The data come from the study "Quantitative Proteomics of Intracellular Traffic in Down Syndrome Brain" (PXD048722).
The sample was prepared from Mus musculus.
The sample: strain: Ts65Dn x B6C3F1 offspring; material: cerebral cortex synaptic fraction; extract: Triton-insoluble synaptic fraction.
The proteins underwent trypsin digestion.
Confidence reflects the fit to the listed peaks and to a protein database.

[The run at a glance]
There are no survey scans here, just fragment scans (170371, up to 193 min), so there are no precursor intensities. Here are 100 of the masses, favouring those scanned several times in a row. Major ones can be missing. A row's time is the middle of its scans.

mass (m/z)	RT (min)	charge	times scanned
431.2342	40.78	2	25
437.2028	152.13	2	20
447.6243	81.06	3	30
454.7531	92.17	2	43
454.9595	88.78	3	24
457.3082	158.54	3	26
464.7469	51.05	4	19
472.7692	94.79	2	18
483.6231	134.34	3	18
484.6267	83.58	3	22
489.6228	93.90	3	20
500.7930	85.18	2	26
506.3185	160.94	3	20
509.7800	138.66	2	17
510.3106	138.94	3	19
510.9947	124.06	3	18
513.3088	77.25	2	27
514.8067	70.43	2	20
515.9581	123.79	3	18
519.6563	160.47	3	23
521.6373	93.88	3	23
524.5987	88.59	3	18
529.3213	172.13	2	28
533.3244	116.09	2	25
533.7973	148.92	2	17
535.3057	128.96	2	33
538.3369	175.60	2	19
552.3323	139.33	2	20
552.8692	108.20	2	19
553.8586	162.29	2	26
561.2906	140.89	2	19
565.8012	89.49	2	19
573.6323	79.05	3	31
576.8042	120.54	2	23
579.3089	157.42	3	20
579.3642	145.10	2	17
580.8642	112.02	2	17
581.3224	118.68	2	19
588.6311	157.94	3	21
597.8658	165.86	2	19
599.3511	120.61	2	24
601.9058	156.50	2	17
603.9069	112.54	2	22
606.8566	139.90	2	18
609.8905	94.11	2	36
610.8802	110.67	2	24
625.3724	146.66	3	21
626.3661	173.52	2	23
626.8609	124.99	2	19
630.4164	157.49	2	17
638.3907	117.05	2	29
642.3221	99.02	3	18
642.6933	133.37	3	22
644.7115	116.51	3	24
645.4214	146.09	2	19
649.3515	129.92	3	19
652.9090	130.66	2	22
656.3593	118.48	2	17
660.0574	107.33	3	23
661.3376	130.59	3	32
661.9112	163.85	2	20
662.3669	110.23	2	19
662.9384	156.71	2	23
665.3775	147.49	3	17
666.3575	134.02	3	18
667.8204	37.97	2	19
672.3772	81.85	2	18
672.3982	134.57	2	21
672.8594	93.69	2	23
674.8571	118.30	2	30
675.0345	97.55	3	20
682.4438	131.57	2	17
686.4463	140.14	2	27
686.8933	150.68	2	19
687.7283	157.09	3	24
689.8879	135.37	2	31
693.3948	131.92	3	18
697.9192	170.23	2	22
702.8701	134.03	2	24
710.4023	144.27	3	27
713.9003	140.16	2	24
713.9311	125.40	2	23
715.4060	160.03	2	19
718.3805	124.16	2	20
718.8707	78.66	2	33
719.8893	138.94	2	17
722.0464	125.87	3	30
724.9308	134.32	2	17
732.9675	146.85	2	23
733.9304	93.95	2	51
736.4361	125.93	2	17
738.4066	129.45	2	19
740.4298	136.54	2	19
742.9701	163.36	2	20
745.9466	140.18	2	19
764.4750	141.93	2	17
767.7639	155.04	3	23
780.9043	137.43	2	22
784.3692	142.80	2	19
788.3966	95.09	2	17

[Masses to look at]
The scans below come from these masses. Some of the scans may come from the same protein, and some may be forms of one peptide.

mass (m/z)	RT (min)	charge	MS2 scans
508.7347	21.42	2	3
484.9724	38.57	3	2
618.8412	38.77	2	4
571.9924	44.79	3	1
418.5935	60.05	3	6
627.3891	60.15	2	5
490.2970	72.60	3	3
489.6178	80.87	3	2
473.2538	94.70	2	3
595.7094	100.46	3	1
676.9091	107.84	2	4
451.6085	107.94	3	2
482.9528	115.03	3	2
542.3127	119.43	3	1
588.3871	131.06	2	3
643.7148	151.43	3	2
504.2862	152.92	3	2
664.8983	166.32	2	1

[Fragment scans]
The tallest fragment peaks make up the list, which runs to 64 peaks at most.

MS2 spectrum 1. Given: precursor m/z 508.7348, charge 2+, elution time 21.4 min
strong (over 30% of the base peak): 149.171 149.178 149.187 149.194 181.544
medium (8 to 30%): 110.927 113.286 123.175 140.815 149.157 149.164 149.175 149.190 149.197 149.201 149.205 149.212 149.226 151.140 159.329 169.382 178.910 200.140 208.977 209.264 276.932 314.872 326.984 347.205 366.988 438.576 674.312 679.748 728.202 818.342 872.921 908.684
Rank 1: unknown

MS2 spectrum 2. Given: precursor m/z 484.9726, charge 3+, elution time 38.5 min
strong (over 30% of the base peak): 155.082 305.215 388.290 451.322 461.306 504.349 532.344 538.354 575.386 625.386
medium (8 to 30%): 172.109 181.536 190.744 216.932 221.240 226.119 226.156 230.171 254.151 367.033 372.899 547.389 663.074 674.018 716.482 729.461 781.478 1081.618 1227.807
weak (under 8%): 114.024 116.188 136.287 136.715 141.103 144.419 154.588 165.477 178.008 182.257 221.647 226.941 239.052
Rank 1: AK[+304.2071]APGVSSK[+304.2071]
P(correct): 0.99
Assigned peaks: 504.349 -> b2 | 625.386 -> y3 | 305.215 -> intact tag | 575.386 -> b3 | 538.354 -> y2 | 451.322 -> y1 | 254.151 -> int. PGV | 226.119 -> int. APG | 547.389 -> a3 | 781.478 -> y5 | 729.461 -> b5

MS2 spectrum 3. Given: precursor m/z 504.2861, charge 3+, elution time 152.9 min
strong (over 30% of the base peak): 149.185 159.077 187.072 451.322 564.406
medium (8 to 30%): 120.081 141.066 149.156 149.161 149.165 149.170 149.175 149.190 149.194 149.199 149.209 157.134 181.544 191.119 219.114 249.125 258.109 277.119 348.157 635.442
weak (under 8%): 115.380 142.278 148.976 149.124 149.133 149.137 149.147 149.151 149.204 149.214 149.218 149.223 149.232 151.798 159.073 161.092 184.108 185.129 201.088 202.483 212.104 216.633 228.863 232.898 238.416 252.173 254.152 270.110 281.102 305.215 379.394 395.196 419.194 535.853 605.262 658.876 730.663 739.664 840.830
Rank 1: DAAFEALGTALK[+304.2071]
P(correct): 0.99
Assigned peaks: 451.322 -> y1 | 159.077 -> a2 | 187.072 -> b2 | 564.406 -> y2 | 120.081 -> imm. F | 277.119 -> int. FE | 348.157 -> int. AFE | 258.109 -> b3 | 191.119 -> int. AF-CO | 635.442 -> y3 | 219.114 -> int. AF | 157.134 -> int. AL-CO | 249.125 -> int. FE-CO | 305.215 -> intact tag | 185.129 -> int. AL | 605.262 -> b6 | 419.194 -> int. AAFE | 201.088 -> int. EA

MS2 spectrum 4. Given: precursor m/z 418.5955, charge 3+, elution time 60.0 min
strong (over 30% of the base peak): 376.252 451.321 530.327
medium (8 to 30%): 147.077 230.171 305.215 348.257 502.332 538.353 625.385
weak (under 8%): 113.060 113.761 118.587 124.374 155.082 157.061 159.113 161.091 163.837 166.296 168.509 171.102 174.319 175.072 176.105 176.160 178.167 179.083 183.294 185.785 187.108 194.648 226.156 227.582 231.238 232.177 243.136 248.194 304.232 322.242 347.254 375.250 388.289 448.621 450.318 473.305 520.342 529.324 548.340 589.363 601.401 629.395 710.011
Compared with scan 2, this peptide measures about 199.13 Da lighter. The peaks in common include that scan's y1, y2 and y3. Shifted by that mass: scan 2's b3 to 376.252 (b1 here), b5 to 530.327 (b3 here).
Rank 1: [+304.2071]-APGVSSK[+304.2071]
P(correct): 0.98
Assigned peaks: 530.327 -> b3 | 376.252 -> b1 | 451.321 -> y1 | 538.353 -> y2 | 305.215 -> intact tag | 348.257 -> a1 | 625.385 -> y3 | 147.077 -> int. SS-CO | 502.332 -> a3 | 629.395 -> b4 | 601.401 -> a4 | 473.305 -> b2 | 155.082 -> int. PG | 175.072 -> int. SS | 520.342 -> y2-H2O | 187.108 -> int. VS | 157.061 -> int. SS-H2O | 159.113 -> int. VS-CO

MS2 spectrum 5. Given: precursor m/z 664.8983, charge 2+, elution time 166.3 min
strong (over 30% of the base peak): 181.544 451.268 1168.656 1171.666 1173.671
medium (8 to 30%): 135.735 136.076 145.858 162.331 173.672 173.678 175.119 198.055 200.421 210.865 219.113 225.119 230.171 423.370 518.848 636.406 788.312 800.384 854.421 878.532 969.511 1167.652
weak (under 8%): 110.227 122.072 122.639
Rank 1: unidentified

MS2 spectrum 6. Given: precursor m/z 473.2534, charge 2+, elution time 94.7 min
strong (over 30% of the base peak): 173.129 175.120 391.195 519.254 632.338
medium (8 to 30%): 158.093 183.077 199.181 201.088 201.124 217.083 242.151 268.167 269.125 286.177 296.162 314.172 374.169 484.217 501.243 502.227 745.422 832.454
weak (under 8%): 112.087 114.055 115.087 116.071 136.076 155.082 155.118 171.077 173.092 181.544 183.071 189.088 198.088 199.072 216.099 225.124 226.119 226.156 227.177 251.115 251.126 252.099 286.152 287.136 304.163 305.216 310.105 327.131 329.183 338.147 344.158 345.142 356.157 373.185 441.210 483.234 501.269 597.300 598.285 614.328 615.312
Rank 1: [+42.0106]-ASLLQSER
P(correct): 0.99
Assigned peaks: 632.338 -> y5 | 519.254 -> y4 | 175.120 -> y1 | 173.129 -> int. SL-CO | 391.195 -> y3 | 201.088 -> b2 | 296.162 -> b3-H2O | 501.243 -> y4-H2O | 502.227 -> y4-NH3 | 183.077 -> b2-H2O | 374.169 -> y3-NH3 | 745.422 -> y6 | 832.454 -> y7 | 158.093 -> y1-NH3 | 242.151 -> int. LQ | 201.124 -> int. SL | 199.181 -> int. LL-CO | 217.083 -> int. SE | 314.172 -> b3 | 286.177 -> a3 | 304.163 -> y2 | 614.328 -> y5-H2O | 287.136 -> y2-NH3 | 189.088 -> int. SE-CO | 114.055 -> b1 | 198.088 -> int. QS-H2O | 615.312 -> y5-NH3 | 373.185 -> y3-H2O | 216.099 -> int. QS | 199.072 -> int. SE-H2O | 329.183 -> int. LQS | 251.126 -> y4-H2O 2+ | 327.131 -> int. QSE-H2O | 227.177 -> int. LL | 173.092 -> a2 | 345.142 -> int. QSE | 112.087 -> imm. R-NH3 | 286.152 -> y2-H2O

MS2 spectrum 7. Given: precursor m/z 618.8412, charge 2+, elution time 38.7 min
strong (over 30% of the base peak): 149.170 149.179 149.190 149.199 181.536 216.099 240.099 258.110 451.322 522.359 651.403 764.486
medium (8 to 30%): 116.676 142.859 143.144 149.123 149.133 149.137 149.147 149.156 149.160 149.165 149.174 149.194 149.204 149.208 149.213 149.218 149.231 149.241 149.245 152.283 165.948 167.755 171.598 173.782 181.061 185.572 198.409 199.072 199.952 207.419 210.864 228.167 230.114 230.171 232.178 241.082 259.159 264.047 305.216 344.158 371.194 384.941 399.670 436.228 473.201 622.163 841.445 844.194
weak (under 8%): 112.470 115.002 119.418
Rank 1: SQQELEAK[+304.2071]
P(correct): 0.99
Assigned peaks: 522.359 -> y2 | 216.099 -> b2 | 451.322 -> y1 | 764.486 -> y4 | 651.403 -> y3 | 344.158 -> b3 | 199.072 -> b2-NH3 | 473.201 -> b4 | 371.194 -> int. QEL | 305.216 -> intact tag

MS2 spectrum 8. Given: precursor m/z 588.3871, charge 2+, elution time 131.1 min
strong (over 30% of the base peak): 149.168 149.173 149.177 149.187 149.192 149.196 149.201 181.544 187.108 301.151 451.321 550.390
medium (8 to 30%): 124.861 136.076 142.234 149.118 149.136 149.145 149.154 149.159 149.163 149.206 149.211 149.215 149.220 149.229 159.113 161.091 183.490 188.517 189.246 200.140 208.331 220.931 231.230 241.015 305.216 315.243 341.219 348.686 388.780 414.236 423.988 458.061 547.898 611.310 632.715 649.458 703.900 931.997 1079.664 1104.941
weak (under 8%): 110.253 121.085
Rank 1: SVNLLVVK[+304.2071]
P(correct): 0.99
Assigned peaks: 550.390 -> y2 | 301.151 -> b3 | 451.321 -> y1 | 187.108 -> b2 | 649.458 -> y3 | 159.113 -> a2 | 341.219 -> int. NLL | 414.236 -> b4 | 305.216 -> intact tag

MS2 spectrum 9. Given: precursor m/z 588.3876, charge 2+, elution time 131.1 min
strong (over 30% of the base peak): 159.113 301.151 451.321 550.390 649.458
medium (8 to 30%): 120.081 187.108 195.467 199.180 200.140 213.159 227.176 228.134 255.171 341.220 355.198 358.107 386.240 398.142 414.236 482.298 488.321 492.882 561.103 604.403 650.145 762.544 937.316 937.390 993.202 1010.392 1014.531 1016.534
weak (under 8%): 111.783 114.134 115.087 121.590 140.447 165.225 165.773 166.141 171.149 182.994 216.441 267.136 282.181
The same precursor as scan 8 and at about the same time. Recurring here: that scan's b2, b3, b4, y1, y2 and y3.
Rank 1: SVNLLVVK[+304.2071]
P(correct): 0.99
Assigned peaks: 301.151 -> b3 | 550.390 -> y2 | 451.321 -> y1 | 649.458 -> y3 | 159.113 -> a2 | 187.108 -> b2 | 200.140 -> int. NL-CO | 414.236 -> b4 | 228.134 -> int. NL | 762.544 -> y4 | 386.240 -> a4 | 341.220 -> int. NLL | 199.180 -> int. LL-CO | 227.176 -> int. LL | 213.159 -> int. LV

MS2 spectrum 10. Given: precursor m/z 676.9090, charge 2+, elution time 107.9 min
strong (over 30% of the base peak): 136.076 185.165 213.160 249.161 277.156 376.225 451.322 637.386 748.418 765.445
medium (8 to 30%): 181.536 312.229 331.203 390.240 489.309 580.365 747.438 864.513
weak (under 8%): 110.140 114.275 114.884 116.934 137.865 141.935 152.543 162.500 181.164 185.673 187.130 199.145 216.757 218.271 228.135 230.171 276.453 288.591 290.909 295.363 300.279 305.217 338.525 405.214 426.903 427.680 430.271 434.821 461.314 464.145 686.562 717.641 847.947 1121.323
Rank 1: VLYLVQGEK[+304.2071]
P(correct): 0.99
Assigned peaks: 213.160 -> b2 | 376.225 -> b3 | 136.076 -> imm. Y | 637.386 -> y3 | 277.156 -> int. LY | 185.165 -> a2 | 765.445 -> y4 | 249.161 -> int. LY-CO | 748.418 -> y4-NH3 | 451.322 -> y1 | 864.513 -> y5 | 390.240 -> int. LYL | 580.365 -> y2 | 489.309 -> b4 | 747.438 -> y4-H2O | 461.314 -> a4 | 228.135 -> int. VQ | 305.217 -> intact tag

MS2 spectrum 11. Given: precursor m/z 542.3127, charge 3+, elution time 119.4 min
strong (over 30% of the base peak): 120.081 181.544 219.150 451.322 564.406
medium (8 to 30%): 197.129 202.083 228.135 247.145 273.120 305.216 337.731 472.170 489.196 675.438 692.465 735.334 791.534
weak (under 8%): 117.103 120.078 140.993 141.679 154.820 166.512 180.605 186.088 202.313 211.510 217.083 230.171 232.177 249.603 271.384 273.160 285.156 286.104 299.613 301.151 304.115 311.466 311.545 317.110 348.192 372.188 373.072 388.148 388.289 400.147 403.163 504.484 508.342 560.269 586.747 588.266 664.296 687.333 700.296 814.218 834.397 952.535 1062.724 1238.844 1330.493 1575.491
Rank 1: FVTDSNAVVQLK[+304.2071]
P(correct): 0.99
Assigned peaks: 451.322 -> y1 | 120.081 -> imm. F | 564.406 -> y2 | 219.150 -> a2 | 247.145 -> b2 | 692.465 -> y3 | 228.135 -> int. VQ | 735.334 -> b7 | 675.438 -> y3-NH3 | 305.216 -> intact tag | 273.120 -> int. SNA | 791.534 -> y4 | 202.083 -> int. SN | 317.110 -> int. DSN | 217.083 -> int. TD | 664.296 -> b6 | 286.104 -> int. TDS-H2O | 372.188 -> int. SNAV | 285.156 -> int. NAV | 348.192 -> b3 | 834.397 -> b8 | 304.115 -> int. TDS | 388.148 -> int. DSNA | 186.088 -> int. NA

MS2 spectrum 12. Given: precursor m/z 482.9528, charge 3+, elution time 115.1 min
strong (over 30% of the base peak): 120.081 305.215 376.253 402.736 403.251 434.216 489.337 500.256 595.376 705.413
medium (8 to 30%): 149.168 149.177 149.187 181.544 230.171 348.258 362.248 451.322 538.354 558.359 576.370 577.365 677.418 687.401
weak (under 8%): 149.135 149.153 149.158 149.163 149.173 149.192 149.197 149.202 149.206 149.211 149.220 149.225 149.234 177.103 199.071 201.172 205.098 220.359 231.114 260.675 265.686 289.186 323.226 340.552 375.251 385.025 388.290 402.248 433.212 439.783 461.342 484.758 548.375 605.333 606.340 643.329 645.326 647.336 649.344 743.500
Rank 1: [+304.2071]-ALSEFGSK[+304.2071]
P(correct): 0.99
Assigned peaks: 120.081 -> imm. F | 705.413 -> b4 | 305.215 -> intact tag | 489.337 -> b2 | 376.253 -> b1 | 595.376 -> y3 | 576.370 -> b3 | 558.359 -> b3-H2O | 451.322 -> y1 | 538.354 -> y2 | 677.418 -> a4 | 577.365 -> y3-H2O | 348.258 -> a1 | 687.401 -> b4-H2O | 289.186 -> y3-H2O 2+ | 461.342 -> a2 | 205.098 -> int. FG | 548.375 -> a3 | 260.675 -> y2-H2O 2+ | 177.103 -> int. FG-CO

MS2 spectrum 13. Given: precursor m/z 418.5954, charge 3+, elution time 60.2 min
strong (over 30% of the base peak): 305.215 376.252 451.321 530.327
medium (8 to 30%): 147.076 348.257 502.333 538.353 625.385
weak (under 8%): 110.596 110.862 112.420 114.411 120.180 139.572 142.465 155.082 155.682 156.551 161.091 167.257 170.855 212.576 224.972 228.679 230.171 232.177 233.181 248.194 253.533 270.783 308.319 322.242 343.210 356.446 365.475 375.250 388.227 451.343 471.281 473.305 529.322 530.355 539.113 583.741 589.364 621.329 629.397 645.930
Same precursor as scan 4 and at about the same time. The peaks in common include that scan's b1, b2, b3, b4, y1, y2 and y3.
Rank 1: [+304.2071]-APGVSSK[+304.2071]
P(correct): 0.98
Assigned peaks: 376.252 -> b1 | 530.327 -> b3 | 451.321 -> y1 | 305.215 -> intact tag | 538.353 -> y2 | 625.385 -> y3 | 348.257 -> a1 | 502.333 -> a3 | 473.305 -> b2 | 155.082 -> int. PG | 629.397 -> b4

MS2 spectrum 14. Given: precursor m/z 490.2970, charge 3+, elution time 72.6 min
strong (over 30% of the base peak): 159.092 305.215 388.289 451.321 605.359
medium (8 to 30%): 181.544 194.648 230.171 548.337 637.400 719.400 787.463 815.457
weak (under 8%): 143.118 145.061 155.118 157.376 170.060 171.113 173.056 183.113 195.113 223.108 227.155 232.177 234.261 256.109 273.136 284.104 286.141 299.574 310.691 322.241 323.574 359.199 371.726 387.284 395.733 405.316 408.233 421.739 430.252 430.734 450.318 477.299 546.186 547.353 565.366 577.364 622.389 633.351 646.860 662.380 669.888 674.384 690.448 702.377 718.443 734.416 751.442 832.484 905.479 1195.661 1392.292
Rank 1: IGDK[+304.2071]NWK[+304.2071]
P(correct): 0.95
Assigned peaks: 451.321 -> y1 | 159.092 -> imm. W | 305.215 -> intact tag | 605.359 -> int. GDK[+304.2071] | 637.400 -> y2 | 719.400 -> int. GDK[+304.2071]N | 548.337 -> int. DK[+304.2071] | 815.457 -> b5-NH3 | 310.691 -> y2-NH3 2+ | 751.442 -> y3 | 547.353 -> int. K[+304.2071]N | 171.113 -> b2 | 718.443 -> b4 | 662.380 -> int. DK[+304.2071]N | 734.416 -> y3-NH3 | 286.141 -> b3 | 143.118 -> a2 | 669.888 -> y6-NH3 2+ | 173.056 -> int. GD | 145.061 -> int. GD-CO | 832.484 -> b5 | 408.233 -> b5-NH3 2+ | 690.448 -> a4

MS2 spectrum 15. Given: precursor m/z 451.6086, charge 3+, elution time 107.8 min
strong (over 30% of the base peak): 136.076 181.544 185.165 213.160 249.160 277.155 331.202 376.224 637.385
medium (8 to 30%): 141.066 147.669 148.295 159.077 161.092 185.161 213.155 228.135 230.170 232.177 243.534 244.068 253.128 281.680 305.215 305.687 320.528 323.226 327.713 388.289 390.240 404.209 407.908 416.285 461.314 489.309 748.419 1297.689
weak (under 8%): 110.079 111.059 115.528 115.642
Same neutral mass as scan 10, at another charge and at about the same time. Recurring here: that scan's b2, b3, b4 and y3.
Rank 1: VLYLVQGEK[+304.2071]
P(correct): 0.95
Assigned peaks: 185.165 -> a2 | 213.160 -> b2 | 136.076 -> imm. Y | 249.160 -> int. LY-CO | 277.155 -> int. LY | 376.224 -> b3 | 637.385 -> y3 | 305.215 -> intact tag | 748.419 -> y4-NH3 | 461.314 -> a4 | 489.309 -> b4 | 281.680 -> y2-H2O 2+ | 390.240 -> int. LYL | 228.135 -> int. VQ

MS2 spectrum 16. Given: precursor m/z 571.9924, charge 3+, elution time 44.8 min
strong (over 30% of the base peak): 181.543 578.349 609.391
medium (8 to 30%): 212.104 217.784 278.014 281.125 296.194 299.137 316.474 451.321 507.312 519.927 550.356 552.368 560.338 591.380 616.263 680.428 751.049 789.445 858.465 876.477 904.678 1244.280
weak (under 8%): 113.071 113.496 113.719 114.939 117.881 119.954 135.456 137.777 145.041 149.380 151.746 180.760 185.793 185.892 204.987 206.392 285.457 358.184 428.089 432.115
Rank 1: [+304.2071]-TTAPGGSASAGTK[+304.2071]
P(correct): 0.99
Assigned peaks: 578.349 -> b3 | 609.391 -> y3 | 507.312 -> b2 | 451.321 -> y1 | 560.338 -> b3-H2O | 789.445 -> b6 | 552.368 -> y2 | 680.428 -> y4 | 212.104 -> int. PGG | 591.380 -> y3-H2O | 550.356 -> a3 | 858.465 -> b7-H2O | 876.477 -> b7 | 299.137 -> int. PGGS | 296.194 -> y3-H2O 2+

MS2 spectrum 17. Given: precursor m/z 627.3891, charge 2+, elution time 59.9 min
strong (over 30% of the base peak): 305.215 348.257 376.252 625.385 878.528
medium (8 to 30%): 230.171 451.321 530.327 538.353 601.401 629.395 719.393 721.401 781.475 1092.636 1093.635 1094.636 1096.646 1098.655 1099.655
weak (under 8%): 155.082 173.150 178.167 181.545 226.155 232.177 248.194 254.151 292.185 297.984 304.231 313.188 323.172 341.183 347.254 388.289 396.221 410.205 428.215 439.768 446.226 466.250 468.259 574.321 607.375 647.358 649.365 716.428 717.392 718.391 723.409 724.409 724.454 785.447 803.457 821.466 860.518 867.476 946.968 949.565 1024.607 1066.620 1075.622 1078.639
The same neutral mass as scan 13, in a different charge state and at about the same time. Shared peaks include that scan's b1, b3, b4, y1, y2 and y3.
Rank 1: [+304.2071]-APGVSSK[+304.2071]
P(correct): 0.99
Assigned peaks: 376.252 -> b1 | 878.528 -> y6 | 348.257 -> a1 | 305.215 -> intact tag | 625.385 -> y3 | 451.321 -> y1 | 538.353 -> y2 | 530.327 -> b3 | 629.395 -> b4 | 781.475 -> y5 | 601.401 -> a4 | 716.428 -> b5 | 155.082 -> int. PG | 724.454 -> y4 | 860.518 -> y6-H2O | 254.151 -> int. PGV | 439.768 -> y6 2+ | 803.457 -> b6 | 341.183 -> int. PGVS | 607.375 -> y3-H2O | 785.447 -> b6-H2O | 428.215 -> int. PGVSS

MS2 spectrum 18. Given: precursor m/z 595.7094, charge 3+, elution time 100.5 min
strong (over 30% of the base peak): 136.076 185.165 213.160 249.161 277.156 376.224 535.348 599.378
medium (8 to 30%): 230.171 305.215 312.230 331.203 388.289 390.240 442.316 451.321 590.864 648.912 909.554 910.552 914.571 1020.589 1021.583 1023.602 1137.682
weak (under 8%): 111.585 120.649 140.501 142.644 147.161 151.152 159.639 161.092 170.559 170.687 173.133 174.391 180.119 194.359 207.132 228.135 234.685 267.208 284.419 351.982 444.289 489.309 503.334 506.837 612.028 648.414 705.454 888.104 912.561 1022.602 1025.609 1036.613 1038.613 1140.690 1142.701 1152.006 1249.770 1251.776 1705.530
Against scan 15, the neutral mass is about 432.30 Da heavier. Shared peaks include scan 15's b2, b3 and b4.
Rank 1: VLYLVQGEK[+304.2071]K[+304.2071]
P(correct): 0.99
Assigned peaks: 136.076 -> imm. Y | 213.160 -> b2 | 185.165 -> a2 | 277.156 -> int. LY | 249.161 -> int. LY-CO | 376.224 -> b3 | 535.348 -> y4 2+ | 599.378 -> y5 2+ | 648.912 -> y6 2+ | 451.321 -> y1 | 590.864 -> y5-NH3 2+ | 442.316 -> y2 2+ | 305.215 -> intact tag | 390.240 -> int. LYL | 705.454 -> y7 2+ | 506.837 -> y3 2+ | 489.309 -> b4 | 228.135 -> int. VQ

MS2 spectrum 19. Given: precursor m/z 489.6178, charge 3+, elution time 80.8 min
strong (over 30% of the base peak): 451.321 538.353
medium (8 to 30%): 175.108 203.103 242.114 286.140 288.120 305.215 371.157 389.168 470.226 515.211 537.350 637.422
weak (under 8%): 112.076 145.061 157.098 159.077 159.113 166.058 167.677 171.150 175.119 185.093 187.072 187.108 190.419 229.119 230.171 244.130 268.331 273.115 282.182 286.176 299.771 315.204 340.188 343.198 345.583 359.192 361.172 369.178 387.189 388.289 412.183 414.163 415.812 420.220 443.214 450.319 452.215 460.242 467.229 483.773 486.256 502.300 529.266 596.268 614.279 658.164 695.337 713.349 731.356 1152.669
Rank 1: TTGEVVSGVVSK[+304.2071]
P(correct): 0.99
Assigned peaks: 538.353 -> y2 | 451.321 -> y1 | 637.422 -> y3 | 389.168 -> b4 | 288.120 -> int. TGE | 286.140 -> int. GEV | 175.108 -> a2 | 203.103 -> b2 | 470.226 -> b5-H2O | 305.215 -> intact tag | 371.157 -> b4-H2O | 242.114 -> b3-H2O | 187.072 -> int. GE | 157.098 -> int. GV | 185.093 -> b2-H2O | 343.198 -> int. VVSG | 713.349 -> b8-H2O | 229.119 -> int. EV | 244.130 -> int. VSG | 387.189 -> int. TGEV | 187.108 -> int. VS | 159.077 -> int. TG | 731.356 -> b8 | 361.172 -> a4 | 159.113 -> int. VS-CO | 145.061 -> int. SG | 286.176 -> int. VVS

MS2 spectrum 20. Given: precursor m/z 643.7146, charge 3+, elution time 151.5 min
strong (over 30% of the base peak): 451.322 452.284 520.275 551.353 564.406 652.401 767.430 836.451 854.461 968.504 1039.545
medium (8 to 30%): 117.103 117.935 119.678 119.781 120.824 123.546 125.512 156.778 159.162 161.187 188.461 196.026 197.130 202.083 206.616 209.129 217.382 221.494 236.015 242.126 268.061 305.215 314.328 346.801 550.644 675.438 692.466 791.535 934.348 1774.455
Compared with scan 11, the neutral mass is about 304.21 Da heavier. The peaks in common include that scan's y1, y2, y3 and y4. Moved by the same mass: that scan's b2 to 551.353, b3 to 652.401, b6 to 968.504, b7 to 1039.545.
Rank 1: [+304.2071]-FVTDSNAVVQLK[+304.2071]
P(correct): 0.99
Assigned peaks: 551.353 -> b2 | 451.322 -> y1 | 564.406 -> y2 | 968.504 -> b6 | 767.430 -> b4 | 452.284 -> b1 | 1039.545 -> b7 | 854.461 -> b5 | 652.401 -> b3 | 836.451 -> b5-H2O | 692.466 -> y3 | 675.438 -> y3-NH3 | 305.215 -> intact tag | 791.535 -> y4 | 202.083 -> int. SN

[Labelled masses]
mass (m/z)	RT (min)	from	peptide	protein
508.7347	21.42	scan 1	no label	-
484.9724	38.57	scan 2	AK[+304.2071]APGVSSK[+304.2071]	Ckap5
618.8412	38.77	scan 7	SQQELEAK[+304.2071]	Ckap5
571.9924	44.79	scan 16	[+304.2071]-TTAPGGSASAGTK[+304.2071]	Ckap5
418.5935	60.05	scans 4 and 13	[+304.2071]-APGVSSK[+304.2071]	Ckap5
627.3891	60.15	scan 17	[+304.2071]-APGVSSK[+304.2071]	Ckap5
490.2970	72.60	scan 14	IGDK[+304.2071]NWK[+304.2071]	Ckap5
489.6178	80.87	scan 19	TTGEVVSGVVSK[+304.2071]	Ckap5
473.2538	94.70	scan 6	[+42.0106]-ASLLQSER	Dctn4
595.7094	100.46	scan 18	VLYLVQGEK[+304.2071]K[+304.2071]	Dctn4
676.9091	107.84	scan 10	VLYLVQGEK[+304.2071]	Dctn4
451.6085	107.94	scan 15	VLYLVQGEK[+304.2071]	Dctn4
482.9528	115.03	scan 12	[+304.2071]-ALSEFGSK[+304.2071]	Ckap5
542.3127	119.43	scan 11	FVTDSNAVVQLK[+304.2071]	Ckap5
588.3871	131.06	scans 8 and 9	SVNLLVVK[+304.2071]	Ckap5
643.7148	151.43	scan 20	[+304.2071]-FVTDSNAVVQLK[+304.2071]	Ckap5
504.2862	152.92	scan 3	DAAFEALGTALK[+304.2071]	Ckap5
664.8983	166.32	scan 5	no label	-

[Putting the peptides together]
- Scans 2, 3, 4, 7, 8, 9, 11, 12, 13, 14, 16, 17, 19 and 20: 10 peptides of Cytoskeleton-associated protein 5 (Ckap5, A2AGT5). These scans cover residues 56-67, 85-96, 151-158, 234-241, 457-468, 560-572, 869-875, 1127-1135 and 1667-1674 of its 2032 residues.
- Scans 6, 10, 15 and 18: 3 peptides of Dynactin subunit 4 (Dctn4, Q8CBY8). These scans cover residues 2-19 of its 467 residues.